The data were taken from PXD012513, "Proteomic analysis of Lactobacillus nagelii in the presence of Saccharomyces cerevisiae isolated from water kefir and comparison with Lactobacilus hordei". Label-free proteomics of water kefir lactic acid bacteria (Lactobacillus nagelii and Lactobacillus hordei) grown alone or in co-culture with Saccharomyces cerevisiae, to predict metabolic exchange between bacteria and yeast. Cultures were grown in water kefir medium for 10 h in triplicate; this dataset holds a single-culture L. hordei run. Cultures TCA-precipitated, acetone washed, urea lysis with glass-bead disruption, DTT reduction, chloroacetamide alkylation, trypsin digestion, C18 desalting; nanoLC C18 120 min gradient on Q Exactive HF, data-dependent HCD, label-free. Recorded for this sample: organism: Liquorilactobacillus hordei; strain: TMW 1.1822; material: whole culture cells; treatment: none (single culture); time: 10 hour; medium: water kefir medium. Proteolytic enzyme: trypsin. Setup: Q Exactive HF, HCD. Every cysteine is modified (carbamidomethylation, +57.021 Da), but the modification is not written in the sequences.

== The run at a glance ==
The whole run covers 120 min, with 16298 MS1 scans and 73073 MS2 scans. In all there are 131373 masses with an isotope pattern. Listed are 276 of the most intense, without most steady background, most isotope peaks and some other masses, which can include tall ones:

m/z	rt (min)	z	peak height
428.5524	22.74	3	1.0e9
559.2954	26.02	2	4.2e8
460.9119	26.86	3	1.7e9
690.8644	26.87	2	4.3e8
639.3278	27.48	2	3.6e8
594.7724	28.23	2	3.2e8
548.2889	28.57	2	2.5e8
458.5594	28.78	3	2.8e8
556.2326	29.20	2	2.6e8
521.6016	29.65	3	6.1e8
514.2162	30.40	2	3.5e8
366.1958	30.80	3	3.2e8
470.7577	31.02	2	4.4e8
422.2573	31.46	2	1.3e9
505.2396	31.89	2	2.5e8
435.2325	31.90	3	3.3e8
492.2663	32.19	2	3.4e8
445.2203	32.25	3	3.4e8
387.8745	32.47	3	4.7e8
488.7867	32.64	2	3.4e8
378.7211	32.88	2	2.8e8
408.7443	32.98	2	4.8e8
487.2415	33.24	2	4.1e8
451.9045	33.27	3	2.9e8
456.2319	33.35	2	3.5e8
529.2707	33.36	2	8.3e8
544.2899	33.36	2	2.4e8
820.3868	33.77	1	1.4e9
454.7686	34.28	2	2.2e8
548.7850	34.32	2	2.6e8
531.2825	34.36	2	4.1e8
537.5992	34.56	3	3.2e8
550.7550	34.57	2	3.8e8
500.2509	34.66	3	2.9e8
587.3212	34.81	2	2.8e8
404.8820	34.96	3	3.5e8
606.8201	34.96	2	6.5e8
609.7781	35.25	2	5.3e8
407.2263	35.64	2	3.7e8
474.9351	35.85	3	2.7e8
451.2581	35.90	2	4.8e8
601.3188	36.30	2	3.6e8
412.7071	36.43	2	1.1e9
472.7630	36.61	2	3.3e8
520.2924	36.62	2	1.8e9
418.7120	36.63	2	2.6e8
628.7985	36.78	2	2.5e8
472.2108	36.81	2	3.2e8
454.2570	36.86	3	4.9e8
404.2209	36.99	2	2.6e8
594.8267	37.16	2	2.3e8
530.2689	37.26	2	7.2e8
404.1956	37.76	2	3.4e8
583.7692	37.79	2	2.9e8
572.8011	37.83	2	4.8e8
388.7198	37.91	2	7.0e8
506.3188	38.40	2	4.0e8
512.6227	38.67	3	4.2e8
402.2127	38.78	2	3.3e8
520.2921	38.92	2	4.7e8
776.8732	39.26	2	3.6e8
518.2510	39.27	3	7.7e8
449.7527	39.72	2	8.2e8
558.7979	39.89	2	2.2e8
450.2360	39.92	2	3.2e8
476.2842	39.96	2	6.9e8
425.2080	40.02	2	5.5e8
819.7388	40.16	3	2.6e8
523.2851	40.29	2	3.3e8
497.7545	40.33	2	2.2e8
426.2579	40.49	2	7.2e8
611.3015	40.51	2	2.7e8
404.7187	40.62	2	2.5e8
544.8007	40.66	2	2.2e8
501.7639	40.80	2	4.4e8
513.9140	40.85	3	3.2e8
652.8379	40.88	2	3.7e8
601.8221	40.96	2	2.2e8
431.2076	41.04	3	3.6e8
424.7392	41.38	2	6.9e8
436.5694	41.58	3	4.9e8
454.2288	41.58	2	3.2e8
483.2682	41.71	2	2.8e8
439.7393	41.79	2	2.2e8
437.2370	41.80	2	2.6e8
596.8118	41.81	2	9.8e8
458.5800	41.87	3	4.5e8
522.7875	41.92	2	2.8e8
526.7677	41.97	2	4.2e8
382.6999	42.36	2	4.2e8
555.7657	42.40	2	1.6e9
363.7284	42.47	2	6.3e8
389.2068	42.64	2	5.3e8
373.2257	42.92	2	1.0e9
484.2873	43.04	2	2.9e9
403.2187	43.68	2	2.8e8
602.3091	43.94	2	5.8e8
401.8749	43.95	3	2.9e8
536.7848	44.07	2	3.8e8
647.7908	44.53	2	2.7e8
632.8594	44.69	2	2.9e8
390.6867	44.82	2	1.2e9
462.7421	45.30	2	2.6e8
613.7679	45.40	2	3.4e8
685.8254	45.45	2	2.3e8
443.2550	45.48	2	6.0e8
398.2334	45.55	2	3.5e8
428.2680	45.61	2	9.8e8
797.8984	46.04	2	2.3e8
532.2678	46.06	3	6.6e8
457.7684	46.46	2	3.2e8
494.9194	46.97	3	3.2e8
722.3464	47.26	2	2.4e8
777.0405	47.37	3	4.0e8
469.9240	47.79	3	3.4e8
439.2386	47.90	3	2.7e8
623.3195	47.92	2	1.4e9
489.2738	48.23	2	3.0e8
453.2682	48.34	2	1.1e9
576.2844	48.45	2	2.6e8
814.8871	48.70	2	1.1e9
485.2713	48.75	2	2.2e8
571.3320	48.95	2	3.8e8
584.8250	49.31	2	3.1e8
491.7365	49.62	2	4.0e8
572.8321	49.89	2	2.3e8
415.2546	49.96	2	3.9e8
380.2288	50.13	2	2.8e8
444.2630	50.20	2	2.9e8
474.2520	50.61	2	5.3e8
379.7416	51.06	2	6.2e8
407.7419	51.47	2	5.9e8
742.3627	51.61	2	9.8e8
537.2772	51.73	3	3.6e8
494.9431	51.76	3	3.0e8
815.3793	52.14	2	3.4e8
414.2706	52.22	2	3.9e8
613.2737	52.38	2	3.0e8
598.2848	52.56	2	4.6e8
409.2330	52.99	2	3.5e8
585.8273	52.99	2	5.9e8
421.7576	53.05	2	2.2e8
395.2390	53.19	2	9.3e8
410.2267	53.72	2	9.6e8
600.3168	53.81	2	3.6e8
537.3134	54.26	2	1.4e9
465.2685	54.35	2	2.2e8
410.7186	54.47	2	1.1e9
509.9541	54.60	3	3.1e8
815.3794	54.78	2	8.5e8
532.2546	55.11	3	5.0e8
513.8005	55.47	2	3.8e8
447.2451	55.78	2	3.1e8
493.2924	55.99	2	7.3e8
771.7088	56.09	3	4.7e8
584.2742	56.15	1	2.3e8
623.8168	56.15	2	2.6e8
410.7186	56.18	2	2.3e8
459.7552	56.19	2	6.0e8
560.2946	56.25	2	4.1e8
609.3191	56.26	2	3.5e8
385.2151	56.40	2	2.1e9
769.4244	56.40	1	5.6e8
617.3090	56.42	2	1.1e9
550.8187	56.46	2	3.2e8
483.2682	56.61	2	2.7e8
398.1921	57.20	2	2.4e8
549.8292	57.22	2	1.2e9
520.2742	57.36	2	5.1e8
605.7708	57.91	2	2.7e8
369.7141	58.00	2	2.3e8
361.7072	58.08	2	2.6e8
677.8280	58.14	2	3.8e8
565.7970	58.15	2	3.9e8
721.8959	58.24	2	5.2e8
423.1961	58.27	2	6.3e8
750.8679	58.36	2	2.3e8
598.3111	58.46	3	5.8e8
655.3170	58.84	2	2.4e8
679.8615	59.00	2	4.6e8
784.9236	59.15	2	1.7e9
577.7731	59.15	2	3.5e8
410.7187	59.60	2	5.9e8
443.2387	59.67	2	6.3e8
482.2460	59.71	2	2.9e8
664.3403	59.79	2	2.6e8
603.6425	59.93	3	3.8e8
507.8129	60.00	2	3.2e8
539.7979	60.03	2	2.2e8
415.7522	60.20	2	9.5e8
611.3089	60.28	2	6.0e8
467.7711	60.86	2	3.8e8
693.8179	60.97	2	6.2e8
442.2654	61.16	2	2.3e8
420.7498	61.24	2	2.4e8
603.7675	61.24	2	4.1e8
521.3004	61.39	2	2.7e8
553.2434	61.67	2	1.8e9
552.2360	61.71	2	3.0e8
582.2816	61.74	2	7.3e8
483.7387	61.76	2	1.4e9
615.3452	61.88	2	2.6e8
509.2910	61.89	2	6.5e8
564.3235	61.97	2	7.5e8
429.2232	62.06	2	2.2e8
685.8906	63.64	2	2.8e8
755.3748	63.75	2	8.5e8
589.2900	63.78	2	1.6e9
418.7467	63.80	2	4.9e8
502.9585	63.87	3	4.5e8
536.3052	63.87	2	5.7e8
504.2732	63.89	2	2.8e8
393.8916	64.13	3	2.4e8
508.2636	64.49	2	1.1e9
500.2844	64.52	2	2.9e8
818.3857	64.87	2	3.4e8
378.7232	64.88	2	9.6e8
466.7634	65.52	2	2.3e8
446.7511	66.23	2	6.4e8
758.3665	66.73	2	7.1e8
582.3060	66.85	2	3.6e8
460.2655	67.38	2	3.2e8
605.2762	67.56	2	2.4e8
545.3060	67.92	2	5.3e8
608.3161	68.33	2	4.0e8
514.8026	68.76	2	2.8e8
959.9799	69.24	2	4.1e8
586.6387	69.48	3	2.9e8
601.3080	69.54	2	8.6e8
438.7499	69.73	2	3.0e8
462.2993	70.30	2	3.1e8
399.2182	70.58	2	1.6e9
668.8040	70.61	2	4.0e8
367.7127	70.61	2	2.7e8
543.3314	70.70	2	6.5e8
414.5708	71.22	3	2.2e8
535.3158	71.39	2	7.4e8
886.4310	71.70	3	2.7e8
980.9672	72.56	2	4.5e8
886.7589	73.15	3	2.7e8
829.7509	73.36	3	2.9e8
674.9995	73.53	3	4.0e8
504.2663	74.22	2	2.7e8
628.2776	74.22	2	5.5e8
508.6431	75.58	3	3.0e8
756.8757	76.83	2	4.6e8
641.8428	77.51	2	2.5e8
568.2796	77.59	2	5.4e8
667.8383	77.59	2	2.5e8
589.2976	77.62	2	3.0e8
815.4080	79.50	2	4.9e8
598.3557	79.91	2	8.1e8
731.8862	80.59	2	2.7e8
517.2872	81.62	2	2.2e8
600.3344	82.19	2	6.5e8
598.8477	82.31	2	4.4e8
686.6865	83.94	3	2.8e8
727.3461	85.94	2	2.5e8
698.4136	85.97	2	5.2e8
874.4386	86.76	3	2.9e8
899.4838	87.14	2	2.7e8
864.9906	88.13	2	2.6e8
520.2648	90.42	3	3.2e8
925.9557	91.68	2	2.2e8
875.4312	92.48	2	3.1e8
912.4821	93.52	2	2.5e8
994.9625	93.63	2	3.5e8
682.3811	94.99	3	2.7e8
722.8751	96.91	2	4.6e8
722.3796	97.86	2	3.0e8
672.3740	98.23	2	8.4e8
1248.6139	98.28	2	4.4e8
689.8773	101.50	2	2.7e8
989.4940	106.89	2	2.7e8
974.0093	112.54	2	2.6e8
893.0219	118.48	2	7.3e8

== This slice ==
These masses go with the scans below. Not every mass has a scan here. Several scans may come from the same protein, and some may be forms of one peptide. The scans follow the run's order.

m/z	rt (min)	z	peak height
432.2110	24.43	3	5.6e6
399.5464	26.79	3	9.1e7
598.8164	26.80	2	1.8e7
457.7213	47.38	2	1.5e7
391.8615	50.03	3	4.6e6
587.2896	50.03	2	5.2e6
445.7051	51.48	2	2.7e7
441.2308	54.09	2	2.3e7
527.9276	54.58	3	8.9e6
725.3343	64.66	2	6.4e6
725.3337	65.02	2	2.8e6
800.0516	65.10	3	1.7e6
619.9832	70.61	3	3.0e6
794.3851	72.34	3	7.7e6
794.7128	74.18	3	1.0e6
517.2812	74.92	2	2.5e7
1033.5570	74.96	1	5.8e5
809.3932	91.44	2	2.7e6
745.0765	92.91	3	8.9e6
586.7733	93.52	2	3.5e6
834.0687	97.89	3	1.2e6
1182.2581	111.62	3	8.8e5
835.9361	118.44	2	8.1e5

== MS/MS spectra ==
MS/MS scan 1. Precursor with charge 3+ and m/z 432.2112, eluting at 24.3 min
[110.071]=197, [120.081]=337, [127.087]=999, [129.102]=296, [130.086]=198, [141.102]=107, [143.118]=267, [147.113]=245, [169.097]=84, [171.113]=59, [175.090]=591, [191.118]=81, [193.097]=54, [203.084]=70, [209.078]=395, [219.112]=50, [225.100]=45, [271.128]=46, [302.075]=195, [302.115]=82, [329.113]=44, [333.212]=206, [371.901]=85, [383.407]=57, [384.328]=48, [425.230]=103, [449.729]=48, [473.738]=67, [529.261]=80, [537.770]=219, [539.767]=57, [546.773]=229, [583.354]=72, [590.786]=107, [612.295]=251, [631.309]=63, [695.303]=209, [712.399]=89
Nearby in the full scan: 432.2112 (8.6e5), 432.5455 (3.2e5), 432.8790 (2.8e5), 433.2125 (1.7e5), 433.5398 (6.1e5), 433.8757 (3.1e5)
Candidate peptides:
- AMENHELHSVK | firm
Fragment annotation: imm(H) 110.071; y1-H2O+ 129.102; y1-NH3+ 130.086; y1+ 147.113; a2+ 175.090; b2+ 203.084; y3+ 333.212; y7++ 425.230; y8-NH3++ 473.738; y9-H2O++ 537.770; y9++ 546.773; y5+ 583.354; y10++ 612.295; y6+ 712.399

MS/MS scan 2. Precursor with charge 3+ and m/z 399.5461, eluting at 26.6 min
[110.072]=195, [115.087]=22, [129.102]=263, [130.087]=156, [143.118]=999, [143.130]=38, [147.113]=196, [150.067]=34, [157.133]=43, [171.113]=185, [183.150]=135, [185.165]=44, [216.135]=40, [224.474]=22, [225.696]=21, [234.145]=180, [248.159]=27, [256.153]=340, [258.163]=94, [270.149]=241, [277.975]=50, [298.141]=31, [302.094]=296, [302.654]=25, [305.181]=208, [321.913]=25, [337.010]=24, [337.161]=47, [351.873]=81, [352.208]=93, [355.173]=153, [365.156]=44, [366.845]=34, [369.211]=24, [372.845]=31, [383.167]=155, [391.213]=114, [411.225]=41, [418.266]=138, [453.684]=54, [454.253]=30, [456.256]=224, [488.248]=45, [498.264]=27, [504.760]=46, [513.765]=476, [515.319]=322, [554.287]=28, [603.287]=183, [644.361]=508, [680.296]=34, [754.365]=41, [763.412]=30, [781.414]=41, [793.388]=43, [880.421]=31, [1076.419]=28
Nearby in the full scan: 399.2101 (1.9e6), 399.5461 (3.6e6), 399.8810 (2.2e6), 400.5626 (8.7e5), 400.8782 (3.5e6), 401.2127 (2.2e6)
Candidate peptides:
- AVGSTHPEALSK | firm
Fragment annotation: imm(H) 110.072; y1-H2O+ 129.102; y1-NH3+ 130.087; a2+ 143.118; y1+ 147.113; b2+ 171.113; y2-H2O+ 216.135; y2+ 234.145; internal PEA 298.141; internal GSTH 383.167; y7++ 391.213; internal PEAL 411.225; y4+ 418.266; y10-H2O++ 504.760; y10++ 513.765; y6+ 644.361; y7-H2O+ 763.412; y7+ 781.414

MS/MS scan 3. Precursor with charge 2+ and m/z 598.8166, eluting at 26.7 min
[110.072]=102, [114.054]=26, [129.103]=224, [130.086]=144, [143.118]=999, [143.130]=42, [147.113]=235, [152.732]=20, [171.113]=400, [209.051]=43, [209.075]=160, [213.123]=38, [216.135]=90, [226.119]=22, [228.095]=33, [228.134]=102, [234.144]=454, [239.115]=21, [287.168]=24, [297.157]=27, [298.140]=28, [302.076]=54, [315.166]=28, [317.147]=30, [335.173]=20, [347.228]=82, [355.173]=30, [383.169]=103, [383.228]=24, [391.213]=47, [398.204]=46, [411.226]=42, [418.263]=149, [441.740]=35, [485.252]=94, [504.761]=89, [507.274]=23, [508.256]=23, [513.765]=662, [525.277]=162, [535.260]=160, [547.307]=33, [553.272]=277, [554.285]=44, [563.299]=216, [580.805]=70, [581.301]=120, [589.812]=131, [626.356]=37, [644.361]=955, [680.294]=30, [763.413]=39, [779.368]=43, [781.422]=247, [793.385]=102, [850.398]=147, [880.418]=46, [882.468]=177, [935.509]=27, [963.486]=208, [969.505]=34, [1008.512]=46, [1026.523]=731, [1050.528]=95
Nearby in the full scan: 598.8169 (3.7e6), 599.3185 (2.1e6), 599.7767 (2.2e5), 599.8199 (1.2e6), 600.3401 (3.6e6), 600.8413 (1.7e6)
Same neutral mass as scan 2, at another charge and at about the same time. Recurring here: that scan's b2+, y1+, y2+, y4+, y6+, y7+, y7++ and y10++.
Candidate peptides:
- AVGSTHPEALSK | firm
Fragment annotation: imm(H) 110.072; y1-H2O+ 129.103; y1-NH3+ 130.086; a2+ 143.118; y1+ 147.113; b2+ 171.113; y2-H2O+ 216.135; b3+ 228.134; y2+ 234.144; internal TH 239.115; b4-H2O+ 297.157; internal PEA 298.140; b4+ 315.166; y3+ 347.228; internal GSTH 383.169; y7++ 391.213; b5-H2O+ 398.204; internal PEAL 411.226; y4+ 418.263; y8++ 441.740; y9++ 485.252; y10-H2O++ 504.761; y10++ 513.765; a6+ 525.277; b6-H2O+ 535.260; y5+ 547.307; b6+ 553.272; y11++ 563.299; precursor-H2O++ 589.812; y6-H2O+ 626.356; y6+ 644.361; y7-H2O+ 763.413; b8+ 779.368; y7+ 781.422; b9+ 850.398; y8+ 882.468; b10+ 963.486; y9+ 969.505; y10-H2O+ 1008.512; y10+ 1026.523; b11+ 1050.528

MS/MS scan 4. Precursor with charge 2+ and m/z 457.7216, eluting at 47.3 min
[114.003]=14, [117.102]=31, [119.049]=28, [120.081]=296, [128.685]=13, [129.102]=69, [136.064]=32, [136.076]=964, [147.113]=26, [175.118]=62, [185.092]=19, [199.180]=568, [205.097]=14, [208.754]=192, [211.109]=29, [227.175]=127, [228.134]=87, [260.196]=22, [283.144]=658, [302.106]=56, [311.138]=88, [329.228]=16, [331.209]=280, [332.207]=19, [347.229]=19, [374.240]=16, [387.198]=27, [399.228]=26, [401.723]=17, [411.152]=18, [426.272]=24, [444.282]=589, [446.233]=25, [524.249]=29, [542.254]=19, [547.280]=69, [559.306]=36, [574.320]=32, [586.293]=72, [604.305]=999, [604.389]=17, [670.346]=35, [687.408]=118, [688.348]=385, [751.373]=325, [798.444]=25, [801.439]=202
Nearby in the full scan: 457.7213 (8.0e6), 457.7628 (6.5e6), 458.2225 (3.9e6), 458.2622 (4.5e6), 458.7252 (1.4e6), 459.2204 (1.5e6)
Candidate peptides:
- YFGTDGVR | firm
Fragment annotation: imm(F) 120.081; imm(Y) 136.076; y1+ 175.118; internal FG 205.097; a2+ 283.144; b2+ 311.138; y3+ 331.209; y4+ 446.233; y5+ 547.280; y6-H2O+ 586.293; y6+ 604.305; y7+ 751.373
Likely interfering peptide: IIEDPSIK (2+, m/z 457.76): y1+ 147.113; b2+ 227.175; y2+ 260.196; y3+ 347.229; y4+ 444.282; y5+ 559.306; y6+ 688.348

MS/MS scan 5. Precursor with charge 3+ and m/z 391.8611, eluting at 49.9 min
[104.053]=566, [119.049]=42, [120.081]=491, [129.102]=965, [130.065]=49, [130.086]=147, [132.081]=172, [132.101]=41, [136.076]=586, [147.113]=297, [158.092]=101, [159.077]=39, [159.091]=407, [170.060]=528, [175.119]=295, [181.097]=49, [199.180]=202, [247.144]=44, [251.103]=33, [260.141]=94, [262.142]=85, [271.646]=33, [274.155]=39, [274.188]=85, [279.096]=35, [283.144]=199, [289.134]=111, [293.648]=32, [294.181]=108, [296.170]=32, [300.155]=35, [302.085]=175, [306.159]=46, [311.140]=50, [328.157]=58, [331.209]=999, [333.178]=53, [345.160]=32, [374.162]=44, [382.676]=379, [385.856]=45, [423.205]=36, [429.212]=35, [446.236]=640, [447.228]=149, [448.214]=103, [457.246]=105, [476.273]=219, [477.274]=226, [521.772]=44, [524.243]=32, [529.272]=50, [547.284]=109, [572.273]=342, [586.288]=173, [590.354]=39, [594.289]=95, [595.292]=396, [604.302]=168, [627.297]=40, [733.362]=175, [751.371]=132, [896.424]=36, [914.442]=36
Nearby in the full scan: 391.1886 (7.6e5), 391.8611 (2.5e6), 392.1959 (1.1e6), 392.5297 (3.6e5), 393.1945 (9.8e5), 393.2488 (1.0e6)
Compared with scan 4, this peptide measures about 259.13 Da heavier. Shared peaks include that scan's y1+, y3+, y4+, y5+, y6+ and y7+.
Candidate peptides:
- MKYFGTDGVR | firm
Fragment annotation: imm(M) 104.053; imm(F) 120.081; imm(Y) 136.076; y1-NH3+ 158.092; internal GT 159.077; y1+ 175.119; b2+ 260.141; y2+ 274.188; internal YF-CO 283.144; y6-H2O++ 293.648; internal YF 311.140; y3+ 331.209; precursor-H2O+++ 385.856; b3+ 423.205; y4-NH3+ 429.212; y4+ 446.236; y9++ 521.772; y5-H2O+ 529.272; y5+ 547.284; y6-H2O+ 586.288; y6+ 604.302; b5+ 627.297; y7-H2O+ 733.362; y7+ 751.371; y8-H2O+ 896.424; y8+ 914.442

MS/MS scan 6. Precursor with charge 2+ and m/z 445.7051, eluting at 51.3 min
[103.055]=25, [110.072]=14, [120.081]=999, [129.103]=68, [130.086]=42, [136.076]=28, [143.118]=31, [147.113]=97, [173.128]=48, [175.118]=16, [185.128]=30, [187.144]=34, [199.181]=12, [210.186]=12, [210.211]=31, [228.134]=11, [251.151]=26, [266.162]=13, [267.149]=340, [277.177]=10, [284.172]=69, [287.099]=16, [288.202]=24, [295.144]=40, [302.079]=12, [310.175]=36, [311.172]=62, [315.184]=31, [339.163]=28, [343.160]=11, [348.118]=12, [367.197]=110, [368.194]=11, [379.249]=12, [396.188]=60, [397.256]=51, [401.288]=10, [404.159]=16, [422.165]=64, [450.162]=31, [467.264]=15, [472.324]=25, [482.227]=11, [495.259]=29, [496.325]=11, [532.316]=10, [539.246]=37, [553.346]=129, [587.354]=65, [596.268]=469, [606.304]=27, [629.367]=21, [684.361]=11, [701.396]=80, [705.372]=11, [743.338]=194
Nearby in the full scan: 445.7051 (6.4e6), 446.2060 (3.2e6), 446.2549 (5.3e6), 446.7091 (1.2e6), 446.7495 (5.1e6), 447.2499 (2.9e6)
Candidate peptides:
- FFGGDGYK | firm
Fragment annotation: imm(F) 120.081; y1-H2O+ 129.103; y1-NH3+ 130.086; imm(Y) 136.076; y1+ 147.113; a2+ 267.149; internal GGDG 287.099; b2+ 295.144; y2+ 310.175; y3+ 367.197; y4+ 482.227; y5+ 539.246; y6+ 596.268; y7+ 743.338

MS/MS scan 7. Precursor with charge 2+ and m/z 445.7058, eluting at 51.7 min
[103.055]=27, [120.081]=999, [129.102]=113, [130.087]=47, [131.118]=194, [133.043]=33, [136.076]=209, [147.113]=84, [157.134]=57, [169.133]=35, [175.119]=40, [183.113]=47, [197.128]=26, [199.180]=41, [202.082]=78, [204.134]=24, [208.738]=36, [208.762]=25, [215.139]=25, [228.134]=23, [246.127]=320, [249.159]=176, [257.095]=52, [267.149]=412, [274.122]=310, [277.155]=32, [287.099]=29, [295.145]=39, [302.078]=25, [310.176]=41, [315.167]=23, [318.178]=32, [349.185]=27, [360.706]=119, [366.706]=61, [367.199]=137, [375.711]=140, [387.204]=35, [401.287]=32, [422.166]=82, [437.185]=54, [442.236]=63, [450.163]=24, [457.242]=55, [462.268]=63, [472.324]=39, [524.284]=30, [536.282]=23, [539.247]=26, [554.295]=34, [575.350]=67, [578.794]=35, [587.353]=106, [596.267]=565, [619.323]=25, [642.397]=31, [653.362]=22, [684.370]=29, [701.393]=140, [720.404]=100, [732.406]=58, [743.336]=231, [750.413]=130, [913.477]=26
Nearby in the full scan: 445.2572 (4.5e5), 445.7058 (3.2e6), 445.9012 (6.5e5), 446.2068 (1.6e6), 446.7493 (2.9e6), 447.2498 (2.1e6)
The same precursor as scan 6 and at about the same time. Shared peaks include that scan's b2+, y1+, y2+, y3+, y5+, y6+ and y7+.
Candidate peptides:
- FFGGDGYK | firm
Fragment annotation: imm(F) 120.081; y1-H2O+ 129.102; y1-NH3+ 130.087; imm(Y) 136.076; y1+ 147.113; a2+ 267.149; internal GGDG 287.099; b2+ 295.145; y2+ 310.176; y3-H2O+ 349.185; y3+ 367.199; y5+ 539.247; y6+ 596.267; y7+ 743.336

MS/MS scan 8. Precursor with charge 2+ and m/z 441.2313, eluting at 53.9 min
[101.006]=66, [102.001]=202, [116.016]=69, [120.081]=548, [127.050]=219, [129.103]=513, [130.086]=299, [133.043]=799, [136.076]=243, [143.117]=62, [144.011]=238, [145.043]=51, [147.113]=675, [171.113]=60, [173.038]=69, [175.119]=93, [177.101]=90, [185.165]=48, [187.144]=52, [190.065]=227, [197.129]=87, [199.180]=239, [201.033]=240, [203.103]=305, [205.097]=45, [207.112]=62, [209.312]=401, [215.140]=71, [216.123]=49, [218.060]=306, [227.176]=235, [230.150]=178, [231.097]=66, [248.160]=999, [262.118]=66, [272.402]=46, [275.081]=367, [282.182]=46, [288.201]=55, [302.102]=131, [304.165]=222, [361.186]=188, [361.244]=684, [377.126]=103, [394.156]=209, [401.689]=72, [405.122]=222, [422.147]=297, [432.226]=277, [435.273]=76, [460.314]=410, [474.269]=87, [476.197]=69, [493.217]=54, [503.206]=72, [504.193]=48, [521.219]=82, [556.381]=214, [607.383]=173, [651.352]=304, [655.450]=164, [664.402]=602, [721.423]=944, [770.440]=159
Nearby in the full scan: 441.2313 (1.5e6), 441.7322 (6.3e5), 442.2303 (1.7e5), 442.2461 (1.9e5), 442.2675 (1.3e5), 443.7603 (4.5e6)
Candidate peptides:
- CGGFVLTK | firm
Fragment annotation: imm(F) 120.081; y1-H2O+ 129.103; y1-NH3+ 130.086; a1+ 133.043; y1+ 147.113; internal GF-CO 177.101; internal LT-CO 187.144; a2+ 190.065; internal LT-H2O 197.129; internal GF 205.097; internal LT 215.140; b2+ 218.060; y2-H2O+ 230.150; y2+ 248.160; internal GGF 262.118; b3+ 275.081; internal GFV 304.165; internal GGFV 361.186; y3+ 361.244; a4+ 394.156; b4+ 422.147; precursor-H2O++ 432.226; y4+ 460.314; b5-H2O+ 503.206; b5+ 521.219; y5+ 607.383; y6+ 664.402; y7+ 721.423

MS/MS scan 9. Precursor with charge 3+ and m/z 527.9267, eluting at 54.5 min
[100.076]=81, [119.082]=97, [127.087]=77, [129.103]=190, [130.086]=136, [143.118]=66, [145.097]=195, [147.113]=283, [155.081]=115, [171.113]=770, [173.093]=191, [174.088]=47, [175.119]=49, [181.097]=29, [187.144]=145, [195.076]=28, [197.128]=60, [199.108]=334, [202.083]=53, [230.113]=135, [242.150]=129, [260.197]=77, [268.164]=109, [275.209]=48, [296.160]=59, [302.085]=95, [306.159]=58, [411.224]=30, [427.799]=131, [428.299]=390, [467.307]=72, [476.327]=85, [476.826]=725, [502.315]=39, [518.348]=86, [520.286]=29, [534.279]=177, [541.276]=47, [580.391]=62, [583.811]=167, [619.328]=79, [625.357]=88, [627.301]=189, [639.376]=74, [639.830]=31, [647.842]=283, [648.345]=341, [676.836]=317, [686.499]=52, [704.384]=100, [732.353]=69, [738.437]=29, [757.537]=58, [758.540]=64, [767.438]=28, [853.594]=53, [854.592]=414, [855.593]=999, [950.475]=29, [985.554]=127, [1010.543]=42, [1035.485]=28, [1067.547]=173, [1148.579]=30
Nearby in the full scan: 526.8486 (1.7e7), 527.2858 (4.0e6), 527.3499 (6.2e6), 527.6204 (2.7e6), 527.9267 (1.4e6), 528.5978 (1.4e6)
Candidate peptides:
- TQVGDRYVVEEMR | tentative
Fragment annotation: y1+ 175.119; b2+ 230.113; y2+ 306.159; y8++ 541.276; y10++ 627.301; y11++ 676.836; y12-NH3++ 732.353

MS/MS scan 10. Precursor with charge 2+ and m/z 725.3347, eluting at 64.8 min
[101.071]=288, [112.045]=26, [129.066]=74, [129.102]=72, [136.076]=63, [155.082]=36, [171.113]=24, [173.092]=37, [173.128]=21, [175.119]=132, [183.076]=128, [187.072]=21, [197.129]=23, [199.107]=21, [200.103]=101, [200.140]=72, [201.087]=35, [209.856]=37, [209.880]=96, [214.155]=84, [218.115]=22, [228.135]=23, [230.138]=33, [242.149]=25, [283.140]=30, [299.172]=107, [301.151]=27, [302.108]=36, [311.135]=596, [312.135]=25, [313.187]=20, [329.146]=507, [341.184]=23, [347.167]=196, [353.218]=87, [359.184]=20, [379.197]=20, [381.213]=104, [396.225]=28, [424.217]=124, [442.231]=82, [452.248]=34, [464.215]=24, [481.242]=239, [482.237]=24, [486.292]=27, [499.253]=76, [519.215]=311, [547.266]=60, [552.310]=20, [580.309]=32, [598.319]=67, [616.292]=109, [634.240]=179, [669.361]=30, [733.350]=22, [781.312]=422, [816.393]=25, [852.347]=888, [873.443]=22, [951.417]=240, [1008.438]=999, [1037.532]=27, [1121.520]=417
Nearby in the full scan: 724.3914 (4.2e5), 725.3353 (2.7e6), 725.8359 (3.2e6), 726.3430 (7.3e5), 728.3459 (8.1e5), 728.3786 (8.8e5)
Candidate peptides:
- EAQLGVAFDGDGDR | firm
Fragment annotation: imm(Q) 101.071; internal LG 171.113; a2+ 173.092; y1+ 175.119; b2-H2O+ 183.076; internal AQ 200.103; b2+ 201.087; internal QL-CO 214.155; internal GVA 228.135; internal QL 242.149; internal QLG 299.172; a3+ 301.151; b3-H2O+ 311.135; internal AQL 313.187; b3+ 329.146; y3+ 347.167; b4-H2O+ 424.217; b4+ 442.231; b5-H2O+ 481.242; b5+ 499.253; y5+ 519.215; b6-H2O+ 580.309; b6+ 598.319; y12-H2O++ 616.292; y6+ 634.240; b7+ 669.361; y7+ 781.312; y8+ 852.347; y9+ 951.417; y10+ 1008.438; y11+ 1121.520

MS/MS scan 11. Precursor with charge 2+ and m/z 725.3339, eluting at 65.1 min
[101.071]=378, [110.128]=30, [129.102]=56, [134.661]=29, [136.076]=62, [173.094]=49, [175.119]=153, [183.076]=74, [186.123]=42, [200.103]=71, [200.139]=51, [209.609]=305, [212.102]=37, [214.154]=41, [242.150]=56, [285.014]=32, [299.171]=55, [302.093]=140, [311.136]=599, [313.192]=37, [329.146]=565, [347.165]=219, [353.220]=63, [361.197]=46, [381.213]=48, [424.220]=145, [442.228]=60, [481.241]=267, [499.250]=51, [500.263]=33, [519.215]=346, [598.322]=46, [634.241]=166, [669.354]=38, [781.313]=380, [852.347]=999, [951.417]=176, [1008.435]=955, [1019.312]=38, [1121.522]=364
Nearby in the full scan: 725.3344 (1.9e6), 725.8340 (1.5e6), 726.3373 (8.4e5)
Same precursor as scan 10 and at about the same time. Shared peaks include that scan's y3+, y5+, y6+, y7+, y8+, y9+, y10+ and y11+.
Candidate peptides:
- EAQLGVAFDGDGDR | firm
Fragment annotation: imm(Q) 101.071; a2+ 173.094; y1+ 175.119; b2-H2O+ 183.076; internal AQ 200.103; internal QL-CO 214.154; internal QL 242.150; internal QLG 299.171; b3-H2O+ 311.136; b3+ 329.146; y3+ 347.165; b4-H2O+ 424.220; b4+ 442.228; b5-H2O+ 481.241; b5+ 499.250; y5+ 519.215; b6+ 598.322; y6+ 634.241; b7+ 669.354; y7+ 781.313; y8+ 852.347; y9+ 951.417; y10+ 1008.435; y11+ 1121.522

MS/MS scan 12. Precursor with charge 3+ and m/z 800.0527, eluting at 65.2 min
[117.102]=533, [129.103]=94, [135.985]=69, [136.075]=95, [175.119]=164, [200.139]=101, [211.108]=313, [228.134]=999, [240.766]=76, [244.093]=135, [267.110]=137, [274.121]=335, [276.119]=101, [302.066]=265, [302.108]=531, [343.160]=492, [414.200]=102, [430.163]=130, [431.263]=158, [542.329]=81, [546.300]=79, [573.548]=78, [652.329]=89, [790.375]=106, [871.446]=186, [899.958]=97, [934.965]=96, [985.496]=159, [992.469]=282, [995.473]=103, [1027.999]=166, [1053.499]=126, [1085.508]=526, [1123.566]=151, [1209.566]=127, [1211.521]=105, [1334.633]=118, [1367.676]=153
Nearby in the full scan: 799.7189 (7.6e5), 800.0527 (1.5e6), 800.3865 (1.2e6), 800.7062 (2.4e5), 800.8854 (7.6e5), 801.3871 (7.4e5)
Candidate peptides:
- VQDADAGIM[Oxidation]ISASHNPVEDNGIK as its M+1 isotope | good
Fragment annotation: y1-H2O+ 129.103; a2+ 200.139; b2-NH3+ 211.108; b2+ 228.134; internal QD 244.093; b3+ 343.160; b4+ 414.200; y4+ 431.263; y8+ 871.446; y18++ 934.965; y9+ 985.496; y19++ 992.469; y20++ 1027.999; y21++ 1085.508; y11+ 1209.566; y13+ 1367.676

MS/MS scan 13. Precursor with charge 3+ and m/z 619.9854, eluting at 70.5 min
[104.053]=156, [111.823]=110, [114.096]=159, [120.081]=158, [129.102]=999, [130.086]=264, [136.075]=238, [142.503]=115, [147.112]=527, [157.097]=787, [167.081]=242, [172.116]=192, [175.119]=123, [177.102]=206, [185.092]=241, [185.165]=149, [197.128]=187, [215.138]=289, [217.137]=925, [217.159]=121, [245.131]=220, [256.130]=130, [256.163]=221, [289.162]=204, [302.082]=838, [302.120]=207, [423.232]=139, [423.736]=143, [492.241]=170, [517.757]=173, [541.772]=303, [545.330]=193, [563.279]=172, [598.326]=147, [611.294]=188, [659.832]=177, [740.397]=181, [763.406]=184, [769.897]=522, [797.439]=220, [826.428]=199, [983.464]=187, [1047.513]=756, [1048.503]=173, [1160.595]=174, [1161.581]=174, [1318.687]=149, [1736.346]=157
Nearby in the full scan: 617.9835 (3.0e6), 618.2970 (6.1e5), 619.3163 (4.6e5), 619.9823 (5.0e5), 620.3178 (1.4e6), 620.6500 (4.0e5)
Candidate peptides:
- PSANGLGTLSDYHEGVLK | good
Fragment annotation: y1-H2O+ 129.102; y1-NH3+ 130.086; imm(Y) 136.075; y1+ 147.112; a2+ 157.097; b2-H2O+ 167.081; b2+ 185.092; b3+ 256.130; y7++ 423.232; y7++ 13C 423.736; y5+ 545.330; y12++ 659.832; y9+ 1047.513; y10+ 1160.595

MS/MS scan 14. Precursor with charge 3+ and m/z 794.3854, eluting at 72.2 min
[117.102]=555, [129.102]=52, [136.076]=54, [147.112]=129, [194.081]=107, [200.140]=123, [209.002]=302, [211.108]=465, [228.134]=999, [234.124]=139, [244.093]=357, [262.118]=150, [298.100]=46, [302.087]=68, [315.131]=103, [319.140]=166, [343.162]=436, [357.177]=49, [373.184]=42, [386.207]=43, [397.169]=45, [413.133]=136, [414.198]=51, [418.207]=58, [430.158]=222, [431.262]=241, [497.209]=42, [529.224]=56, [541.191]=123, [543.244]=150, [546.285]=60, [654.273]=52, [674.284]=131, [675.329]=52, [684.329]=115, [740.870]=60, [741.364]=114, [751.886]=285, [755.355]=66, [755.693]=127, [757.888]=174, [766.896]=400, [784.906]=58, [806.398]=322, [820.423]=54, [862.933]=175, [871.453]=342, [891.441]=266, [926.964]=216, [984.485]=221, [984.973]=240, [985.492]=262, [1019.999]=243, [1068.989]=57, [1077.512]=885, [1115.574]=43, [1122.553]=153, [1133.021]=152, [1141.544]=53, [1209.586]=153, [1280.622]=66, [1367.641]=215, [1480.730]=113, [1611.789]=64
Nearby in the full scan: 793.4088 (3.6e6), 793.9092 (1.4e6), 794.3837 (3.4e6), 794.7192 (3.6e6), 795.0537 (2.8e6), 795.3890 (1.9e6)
Candidate peptides:
- VQDADAGIMISASHNPVEDNGIK | firm
Fragment annotation: y1-H2O+ 129.102; y1+ 147.112; a2+ 200.140; b2-NH3+ 211.108; b2+ 228.134; internal QD 244.093; internal QDA 315.131; b3+ 343.162; internal DAGI 357.177; b4-NH3+ 397.169; b4+ 414.198; internal QDAD 430.158; y4+ 431.262; b5+ 529.224; y5+ 546.285; y6+ 675.329; y13++ 684.329; y14++ 740.870; y15++ 806.398; y16++ 862.933; y8+ 871.453; y17++ 891.441; y18++ 926.964; y19++ 984.485; y9+ 985.492; y20++ 1019.999; y21-NH3++ 1068.989; y21++ 1077.512; y10+ 1122.553; y22-NH3++ 1133.021; y22++ 1141.544; y11+ 1209.586; y12+ 1280.622; y13+ 1367.641; y14+ 1480.730; y15+ 1611.789

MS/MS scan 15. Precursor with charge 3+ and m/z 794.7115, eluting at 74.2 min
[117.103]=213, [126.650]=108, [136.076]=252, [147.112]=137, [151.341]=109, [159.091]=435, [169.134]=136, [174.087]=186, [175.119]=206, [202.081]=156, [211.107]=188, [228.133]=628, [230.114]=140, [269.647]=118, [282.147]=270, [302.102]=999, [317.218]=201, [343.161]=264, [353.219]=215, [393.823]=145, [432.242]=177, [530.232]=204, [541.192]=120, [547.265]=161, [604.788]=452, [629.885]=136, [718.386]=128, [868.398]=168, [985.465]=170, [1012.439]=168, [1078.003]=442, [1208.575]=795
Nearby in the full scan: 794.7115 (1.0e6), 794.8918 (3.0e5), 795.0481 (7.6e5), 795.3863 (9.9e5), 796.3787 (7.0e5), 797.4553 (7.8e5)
Against scan 14, this peptide measures about 0.98 Da heavier. Recurring here: scan 14's b2+, b3+ and y1+. Moved by the same mass, divided by the ion's charge: scan 14's y4+ to 432.242, y5+ to 547.265, y21++ to 1078.003.
Candidate peptides:
- VQDADAGIMISASHNPVEDN[Deamidated]GIK | good
Fragment annotation: y1+ 147.112; b2-NH3+ 211.107; b2+ 228.133; y3+ 317.218; b3+ 343.161; y4+ 432.242; y5+ 547.265; y21++ 1078.003

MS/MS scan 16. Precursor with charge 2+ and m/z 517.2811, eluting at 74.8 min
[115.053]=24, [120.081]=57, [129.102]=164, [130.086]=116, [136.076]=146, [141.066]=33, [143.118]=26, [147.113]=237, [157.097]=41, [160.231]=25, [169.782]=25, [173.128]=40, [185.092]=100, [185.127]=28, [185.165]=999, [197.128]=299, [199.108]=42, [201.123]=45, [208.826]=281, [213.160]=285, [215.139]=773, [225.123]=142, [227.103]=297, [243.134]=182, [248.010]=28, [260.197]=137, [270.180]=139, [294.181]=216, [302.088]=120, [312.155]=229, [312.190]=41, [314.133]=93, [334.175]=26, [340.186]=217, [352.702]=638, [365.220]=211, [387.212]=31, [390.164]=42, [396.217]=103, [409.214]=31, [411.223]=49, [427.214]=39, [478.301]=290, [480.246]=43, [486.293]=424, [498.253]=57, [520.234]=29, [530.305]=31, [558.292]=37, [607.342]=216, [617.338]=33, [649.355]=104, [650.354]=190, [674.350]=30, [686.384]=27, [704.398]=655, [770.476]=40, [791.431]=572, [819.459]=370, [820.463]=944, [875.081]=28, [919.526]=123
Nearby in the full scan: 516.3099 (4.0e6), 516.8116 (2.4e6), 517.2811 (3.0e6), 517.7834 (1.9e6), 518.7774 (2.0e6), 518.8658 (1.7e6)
Candidate peptides:
- ELSPELAFK | firm
Fragment annotation: imm(F) 120.081; y1-H2O+ 129.102; y1-NH3+ 130.086; y1+ 147.113; internal SP-CO 157.097; internal LS-CO 173.128; internal SP 185.092; internal LA 185.127; internal PE-CO 199.108; internal LS 201.123; a2+ 215.139; b2-H2O+ 225.123; internal PE 227.103; b2+ 243.134; y2+ 294.181; b3-H2O+ 312.155; internal SPE 314.133; internal PEL 340.186; y6++ 352.702; y3+ 365.220; y7-H2O++ 387.212; y7++ 396.217; b4-H2O+ 409.214; internal PELA 411.223; b4+ 427.214; y4+ 478.301; internal PELAF 558.292; y5+ 607.342; y6-H2O+ 686.384; y6+ 704.398; y7+ 791.431

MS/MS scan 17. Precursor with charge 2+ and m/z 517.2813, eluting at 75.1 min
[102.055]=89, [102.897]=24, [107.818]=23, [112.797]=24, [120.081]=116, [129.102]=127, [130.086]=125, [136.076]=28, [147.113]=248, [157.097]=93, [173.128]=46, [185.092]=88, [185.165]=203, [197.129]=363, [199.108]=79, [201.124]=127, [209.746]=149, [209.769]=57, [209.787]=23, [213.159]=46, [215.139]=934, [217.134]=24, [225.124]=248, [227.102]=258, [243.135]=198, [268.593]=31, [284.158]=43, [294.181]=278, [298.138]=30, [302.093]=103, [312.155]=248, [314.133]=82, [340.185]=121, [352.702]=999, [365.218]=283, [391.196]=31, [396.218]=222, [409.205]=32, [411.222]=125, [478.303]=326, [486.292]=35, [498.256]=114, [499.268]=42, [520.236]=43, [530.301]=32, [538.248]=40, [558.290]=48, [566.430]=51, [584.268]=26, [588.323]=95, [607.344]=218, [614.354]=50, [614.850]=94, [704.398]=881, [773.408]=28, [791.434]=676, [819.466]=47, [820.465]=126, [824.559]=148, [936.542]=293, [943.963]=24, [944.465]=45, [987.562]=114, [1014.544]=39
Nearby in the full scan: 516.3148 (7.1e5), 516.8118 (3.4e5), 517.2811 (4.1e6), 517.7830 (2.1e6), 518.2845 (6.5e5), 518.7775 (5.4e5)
Same precursor as scan 16 and at about the same time. Recurring here: that scan's y2+, y3+, y4+, y5+, y6+, y6++, y7+ and y7++.
Candidate peptides:
- ELSPELAFK | firm
Fragment annotation: a1+ 102.055; imm(F) 120.081; y1-H2O+ 129.102; y1-NH3+ 130.086; y1+ 147.113; internal SP-CO 157.097; internal LS-CO 173.128; internal SP 185.092; internal PE-CO 199.108; internal LS 201.124; a2+ 215.139; b2-H2O+ 225.124; internal PE 227.102; b2+ 243.135; y2+ 294.181; b3-H2O+ 312.155; internal SPE 314.133; internal PEL 340.185; y6++ 352.702; y3+ 365.218; y7++ 396.218; b4-H2O+ 409.205; internal PELA 411.222; y4+ 478.303; b5-H2O+ 538.248; internal PELAF 558.290; y5+ 607.344; y6+ 704.398; y7+ 791.434

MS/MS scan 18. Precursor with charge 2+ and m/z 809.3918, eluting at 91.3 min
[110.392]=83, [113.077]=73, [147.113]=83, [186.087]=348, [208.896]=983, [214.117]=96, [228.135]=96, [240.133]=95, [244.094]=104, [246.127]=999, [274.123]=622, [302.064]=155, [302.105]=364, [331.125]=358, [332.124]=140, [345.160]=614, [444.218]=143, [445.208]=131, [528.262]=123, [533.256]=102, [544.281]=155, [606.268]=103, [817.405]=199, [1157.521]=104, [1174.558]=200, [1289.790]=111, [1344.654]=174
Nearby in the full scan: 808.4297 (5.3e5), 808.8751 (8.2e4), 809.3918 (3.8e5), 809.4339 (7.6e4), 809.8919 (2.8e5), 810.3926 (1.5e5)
Candidate peptides:
- CIAVDELGNIVDGDK | good
Fragment annotation: y1+ 147.113; internal NI 228.135; a2+ 246.127; b2+ 274.123; b3+ 345.160; y5+ 533.256; y8+ 817.405; y11-NH3+ 1157.521; y11+ 1174.558; y13+ 1344.654

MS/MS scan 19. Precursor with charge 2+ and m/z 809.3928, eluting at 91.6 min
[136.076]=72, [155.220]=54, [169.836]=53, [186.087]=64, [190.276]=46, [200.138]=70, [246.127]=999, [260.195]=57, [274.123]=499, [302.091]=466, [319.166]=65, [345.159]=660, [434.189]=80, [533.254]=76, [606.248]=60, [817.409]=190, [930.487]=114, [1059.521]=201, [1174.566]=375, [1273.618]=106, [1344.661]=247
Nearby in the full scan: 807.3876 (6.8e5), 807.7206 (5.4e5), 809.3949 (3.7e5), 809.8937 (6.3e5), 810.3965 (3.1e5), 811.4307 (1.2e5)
The same precursor as scan 18 and at about the same time. Shared peaks include that scan's b2+, b3+, y5+, y8+, y11+ and y13+.
Candidate peptides:
- CIAVDELGNIVDGDK | firm
Fragment annotation: a2+ 246.127; b2+ 274.123; y3+ 319.166; b3+ 345.159; y4+ 434.189; y5+ 533.254; y8+ 817.409; y9+ 930.487; y10+ 1059.521; y11+ 1174.566; y12+ 1273.618; y13+ 1344.661

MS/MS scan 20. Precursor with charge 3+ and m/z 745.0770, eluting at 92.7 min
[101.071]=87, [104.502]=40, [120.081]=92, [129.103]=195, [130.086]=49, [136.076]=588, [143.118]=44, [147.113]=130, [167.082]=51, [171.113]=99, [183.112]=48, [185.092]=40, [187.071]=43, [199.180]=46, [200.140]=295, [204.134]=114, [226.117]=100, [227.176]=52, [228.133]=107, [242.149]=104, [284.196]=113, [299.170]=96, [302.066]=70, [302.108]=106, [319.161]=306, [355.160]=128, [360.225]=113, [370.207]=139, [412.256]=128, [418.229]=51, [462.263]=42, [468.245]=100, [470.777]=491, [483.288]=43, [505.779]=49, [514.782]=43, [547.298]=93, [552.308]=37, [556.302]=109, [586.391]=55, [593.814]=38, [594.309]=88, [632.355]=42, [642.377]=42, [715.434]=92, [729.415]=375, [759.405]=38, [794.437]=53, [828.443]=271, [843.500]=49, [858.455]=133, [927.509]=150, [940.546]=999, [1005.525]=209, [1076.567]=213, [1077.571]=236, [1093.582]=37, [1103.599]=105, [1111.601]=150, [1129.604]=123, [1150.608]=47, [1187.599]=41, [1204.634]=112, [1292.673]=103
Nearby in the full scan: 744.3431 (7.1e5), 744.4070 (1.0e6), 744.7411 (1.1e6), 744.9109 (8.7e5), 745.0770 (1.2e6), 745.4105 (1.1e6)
Candidate peptides:
- KLSELAGEVTTYPQELINVK as its M+1 isotope | firm
Fragment annotation: imm(Q) 101.071; y1-H2O+ 129.103; y1-NH3+ 130.086; imm(Y) 136.076; y1+ 147.113; internal GE 187.071; internal LI-CO 199.180; internal IN-CO 200.140; internal PQ 226.117; internal LI 227.176; internal IN 228.133; internal LAG 242.149; internal PQE 355.160; y3+ 360.225; y8-NH3++ 462.263; internal PQEL 468.245; y8++ 470.777; b10-H2O++ 505.779; b10++ 514.782; y9++ 552.308; b11-H2O++ 556.302; y5+ 586.391; y10-NH3++ 594.309; b6+ 642.377; y6+ 715.434; b14++ 759.405; b8+ 828.443; y7+ 843.500; b9+ 927.509; y8+ 940.546; y9+ 1103.599; b11-H2O+ 1111.601; b11+ 1129.604; y10+ 1204.634; b12+ 1292.673

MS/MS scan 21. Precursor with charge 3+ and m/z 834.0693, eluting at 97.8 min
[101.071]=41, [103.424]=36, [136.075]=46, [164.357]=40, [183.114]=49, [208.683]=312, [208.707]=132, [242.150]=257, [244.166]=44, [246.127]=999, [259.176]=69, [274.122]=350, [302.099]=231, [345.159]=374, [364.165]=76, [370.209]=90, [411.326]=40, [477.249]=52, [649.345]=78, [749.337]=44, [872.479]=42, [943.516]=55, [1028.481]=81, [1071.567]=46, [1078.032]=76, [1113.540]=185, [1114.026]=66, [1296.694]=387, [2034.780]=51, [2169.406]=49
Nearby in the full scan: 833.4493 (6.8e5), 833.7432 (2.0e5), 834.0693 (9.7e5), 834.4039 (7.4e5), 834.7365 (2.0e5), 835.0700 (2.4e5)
Candidate peptides:
- CIAVDELGNIVDGDKIM[Oxidation]YICGK as its M+1 isotope | tentative
Fragment annotation: imm(Y) 136.075; a2+ 246.127; b2+ 274.122; b3+ 345.159; y3+ 364.165; y4+ 477.249; y18++ 1028.481; y19++ 1078.032; y20++ 1113.540

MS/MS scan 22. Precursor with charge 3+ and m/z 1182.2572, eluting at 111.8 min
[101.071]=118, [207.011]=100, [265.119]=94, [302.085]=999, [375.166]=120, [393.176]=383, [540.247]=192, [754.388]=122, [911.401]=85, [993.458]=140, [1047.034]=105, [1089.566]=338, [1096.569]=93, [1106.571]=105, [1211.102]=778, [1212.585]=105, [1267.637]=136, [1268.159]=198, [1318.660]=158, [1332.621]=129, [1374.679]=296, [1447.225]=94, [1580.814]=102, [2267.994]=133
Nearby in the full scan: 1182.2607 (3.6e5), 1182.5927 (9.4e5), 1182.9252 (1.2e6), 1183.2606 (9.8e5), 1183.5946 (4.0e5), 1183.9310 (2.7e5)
Candidate peptides:
- YTQFLEQTIPDNLEDLHIAVDGANGATSGLVSR | tentative
Fragment annotation: imm(Q) 101.071; b2+ 265.119; b3-H2O+ 375.166; b3+ 393.176; b4+ 540.247; b8-H2O+ 993.458; y12+ 1089.566; y22-NH3++ 1096.569; y24++ 1211.102; y25++ 1267.637; y15+ 1374.679

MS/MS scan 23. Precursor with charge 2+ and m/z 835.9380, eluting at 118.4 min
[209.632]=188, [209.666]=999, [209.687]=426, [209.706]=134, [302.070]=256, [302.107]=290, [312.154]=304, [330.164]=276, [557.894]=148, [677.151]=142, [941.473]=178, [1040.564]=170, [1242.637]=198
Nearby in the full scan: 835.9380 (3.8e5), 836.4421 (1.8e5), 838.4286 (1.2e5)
Candidate peptides:
- DTIVTTVM[Oxidation]SNIGLYK | fair
- DTIVTTVM[Oxidation]SNLGLYK | speculative
Fragment annotation, assuming the first: b3-H2O+ 312.154; b3+ 330.164; y8+ 941.473; y9+ 1040.564; y11+ 1242.637

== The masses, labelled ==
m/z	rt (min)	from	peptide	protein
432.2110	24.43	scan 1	AMENHELHSVK	glmM
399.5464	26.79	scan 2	AVGSTHPEALSK	glmM
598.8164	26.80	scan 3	AVGSTHPEALSK	glmM
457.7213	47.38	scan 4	YFGTDGVR	glmM
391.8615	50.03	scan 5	MKYFGTDGVR	glmM
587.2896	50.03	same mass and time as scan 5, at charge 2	MKYFGTDGVR	glmM
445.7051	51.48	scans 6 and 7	FFGGDGYK	glmM
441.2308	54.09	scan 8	CGGFVLTK	glmM
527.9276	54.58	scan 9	TQVGDRYVVEEMR (uncertain)	glmM, if the peptide is right
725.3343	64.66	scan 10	EAQLGVAFDGDGDR	glmM
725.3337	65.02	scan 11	EAQLGVAFDGDGDR	glmM
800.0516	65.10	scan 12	VQDADAGIM[Oxidation]ISASHNPVEDNGIK as its M+1 isotope	glmM
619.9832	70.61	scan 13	PSANGLGTLSDYHEGVLK	glmM
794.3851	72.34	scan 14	VQDADAGIMISASHNPVEDNGIK	glmM
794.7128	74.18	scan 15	VQDADAGIMISASHNPVEDN[Deamidated]GIK	glmM
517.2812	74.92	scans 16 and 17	ELSPELAFK	glmM
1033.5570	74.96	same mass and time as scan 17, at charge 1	ELSPELAFK	glmM
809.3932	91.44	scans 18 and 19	CIAVDELGNIVDGDK	glmM
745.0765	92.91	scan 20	KLSELAGEVTTYPQELINVK as its M+1 isotope	glmM
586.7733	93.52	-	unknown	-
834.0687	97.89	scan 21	CIAVDELGNIVDGDKIM[Oxidation]YICGK as its M+1 isotope (uncertain)	glmM, if the peptide is right
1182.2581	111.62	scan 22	YTQFLEQTIPDNLEDLHIAVDGANGATSGLVSR (uncertain)	glmM, if the peptide is right
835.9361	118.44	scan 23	DTIVTTVM[Oxidation]SNIGLYK (I or L uncertain)	glmM

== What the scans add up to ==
- Scans 1, 2, 3, 4, 5, 6, 7, 8, 10, 11, 12, 13, 14, 15, 16, 17, 18, 19, 20 and 23: 13 peptides of Phosphoglucosamine mutase (glmM, A0A3Q8CT85, Liquorilactobacillus hordei). These scans cover residues 1-10, 16-24, 28-35, 90-120, 143-160, 217-228, 234-262, 280-305 and 360-379 of its 449 residues. Scans 9, 21 and 22 may belong here too.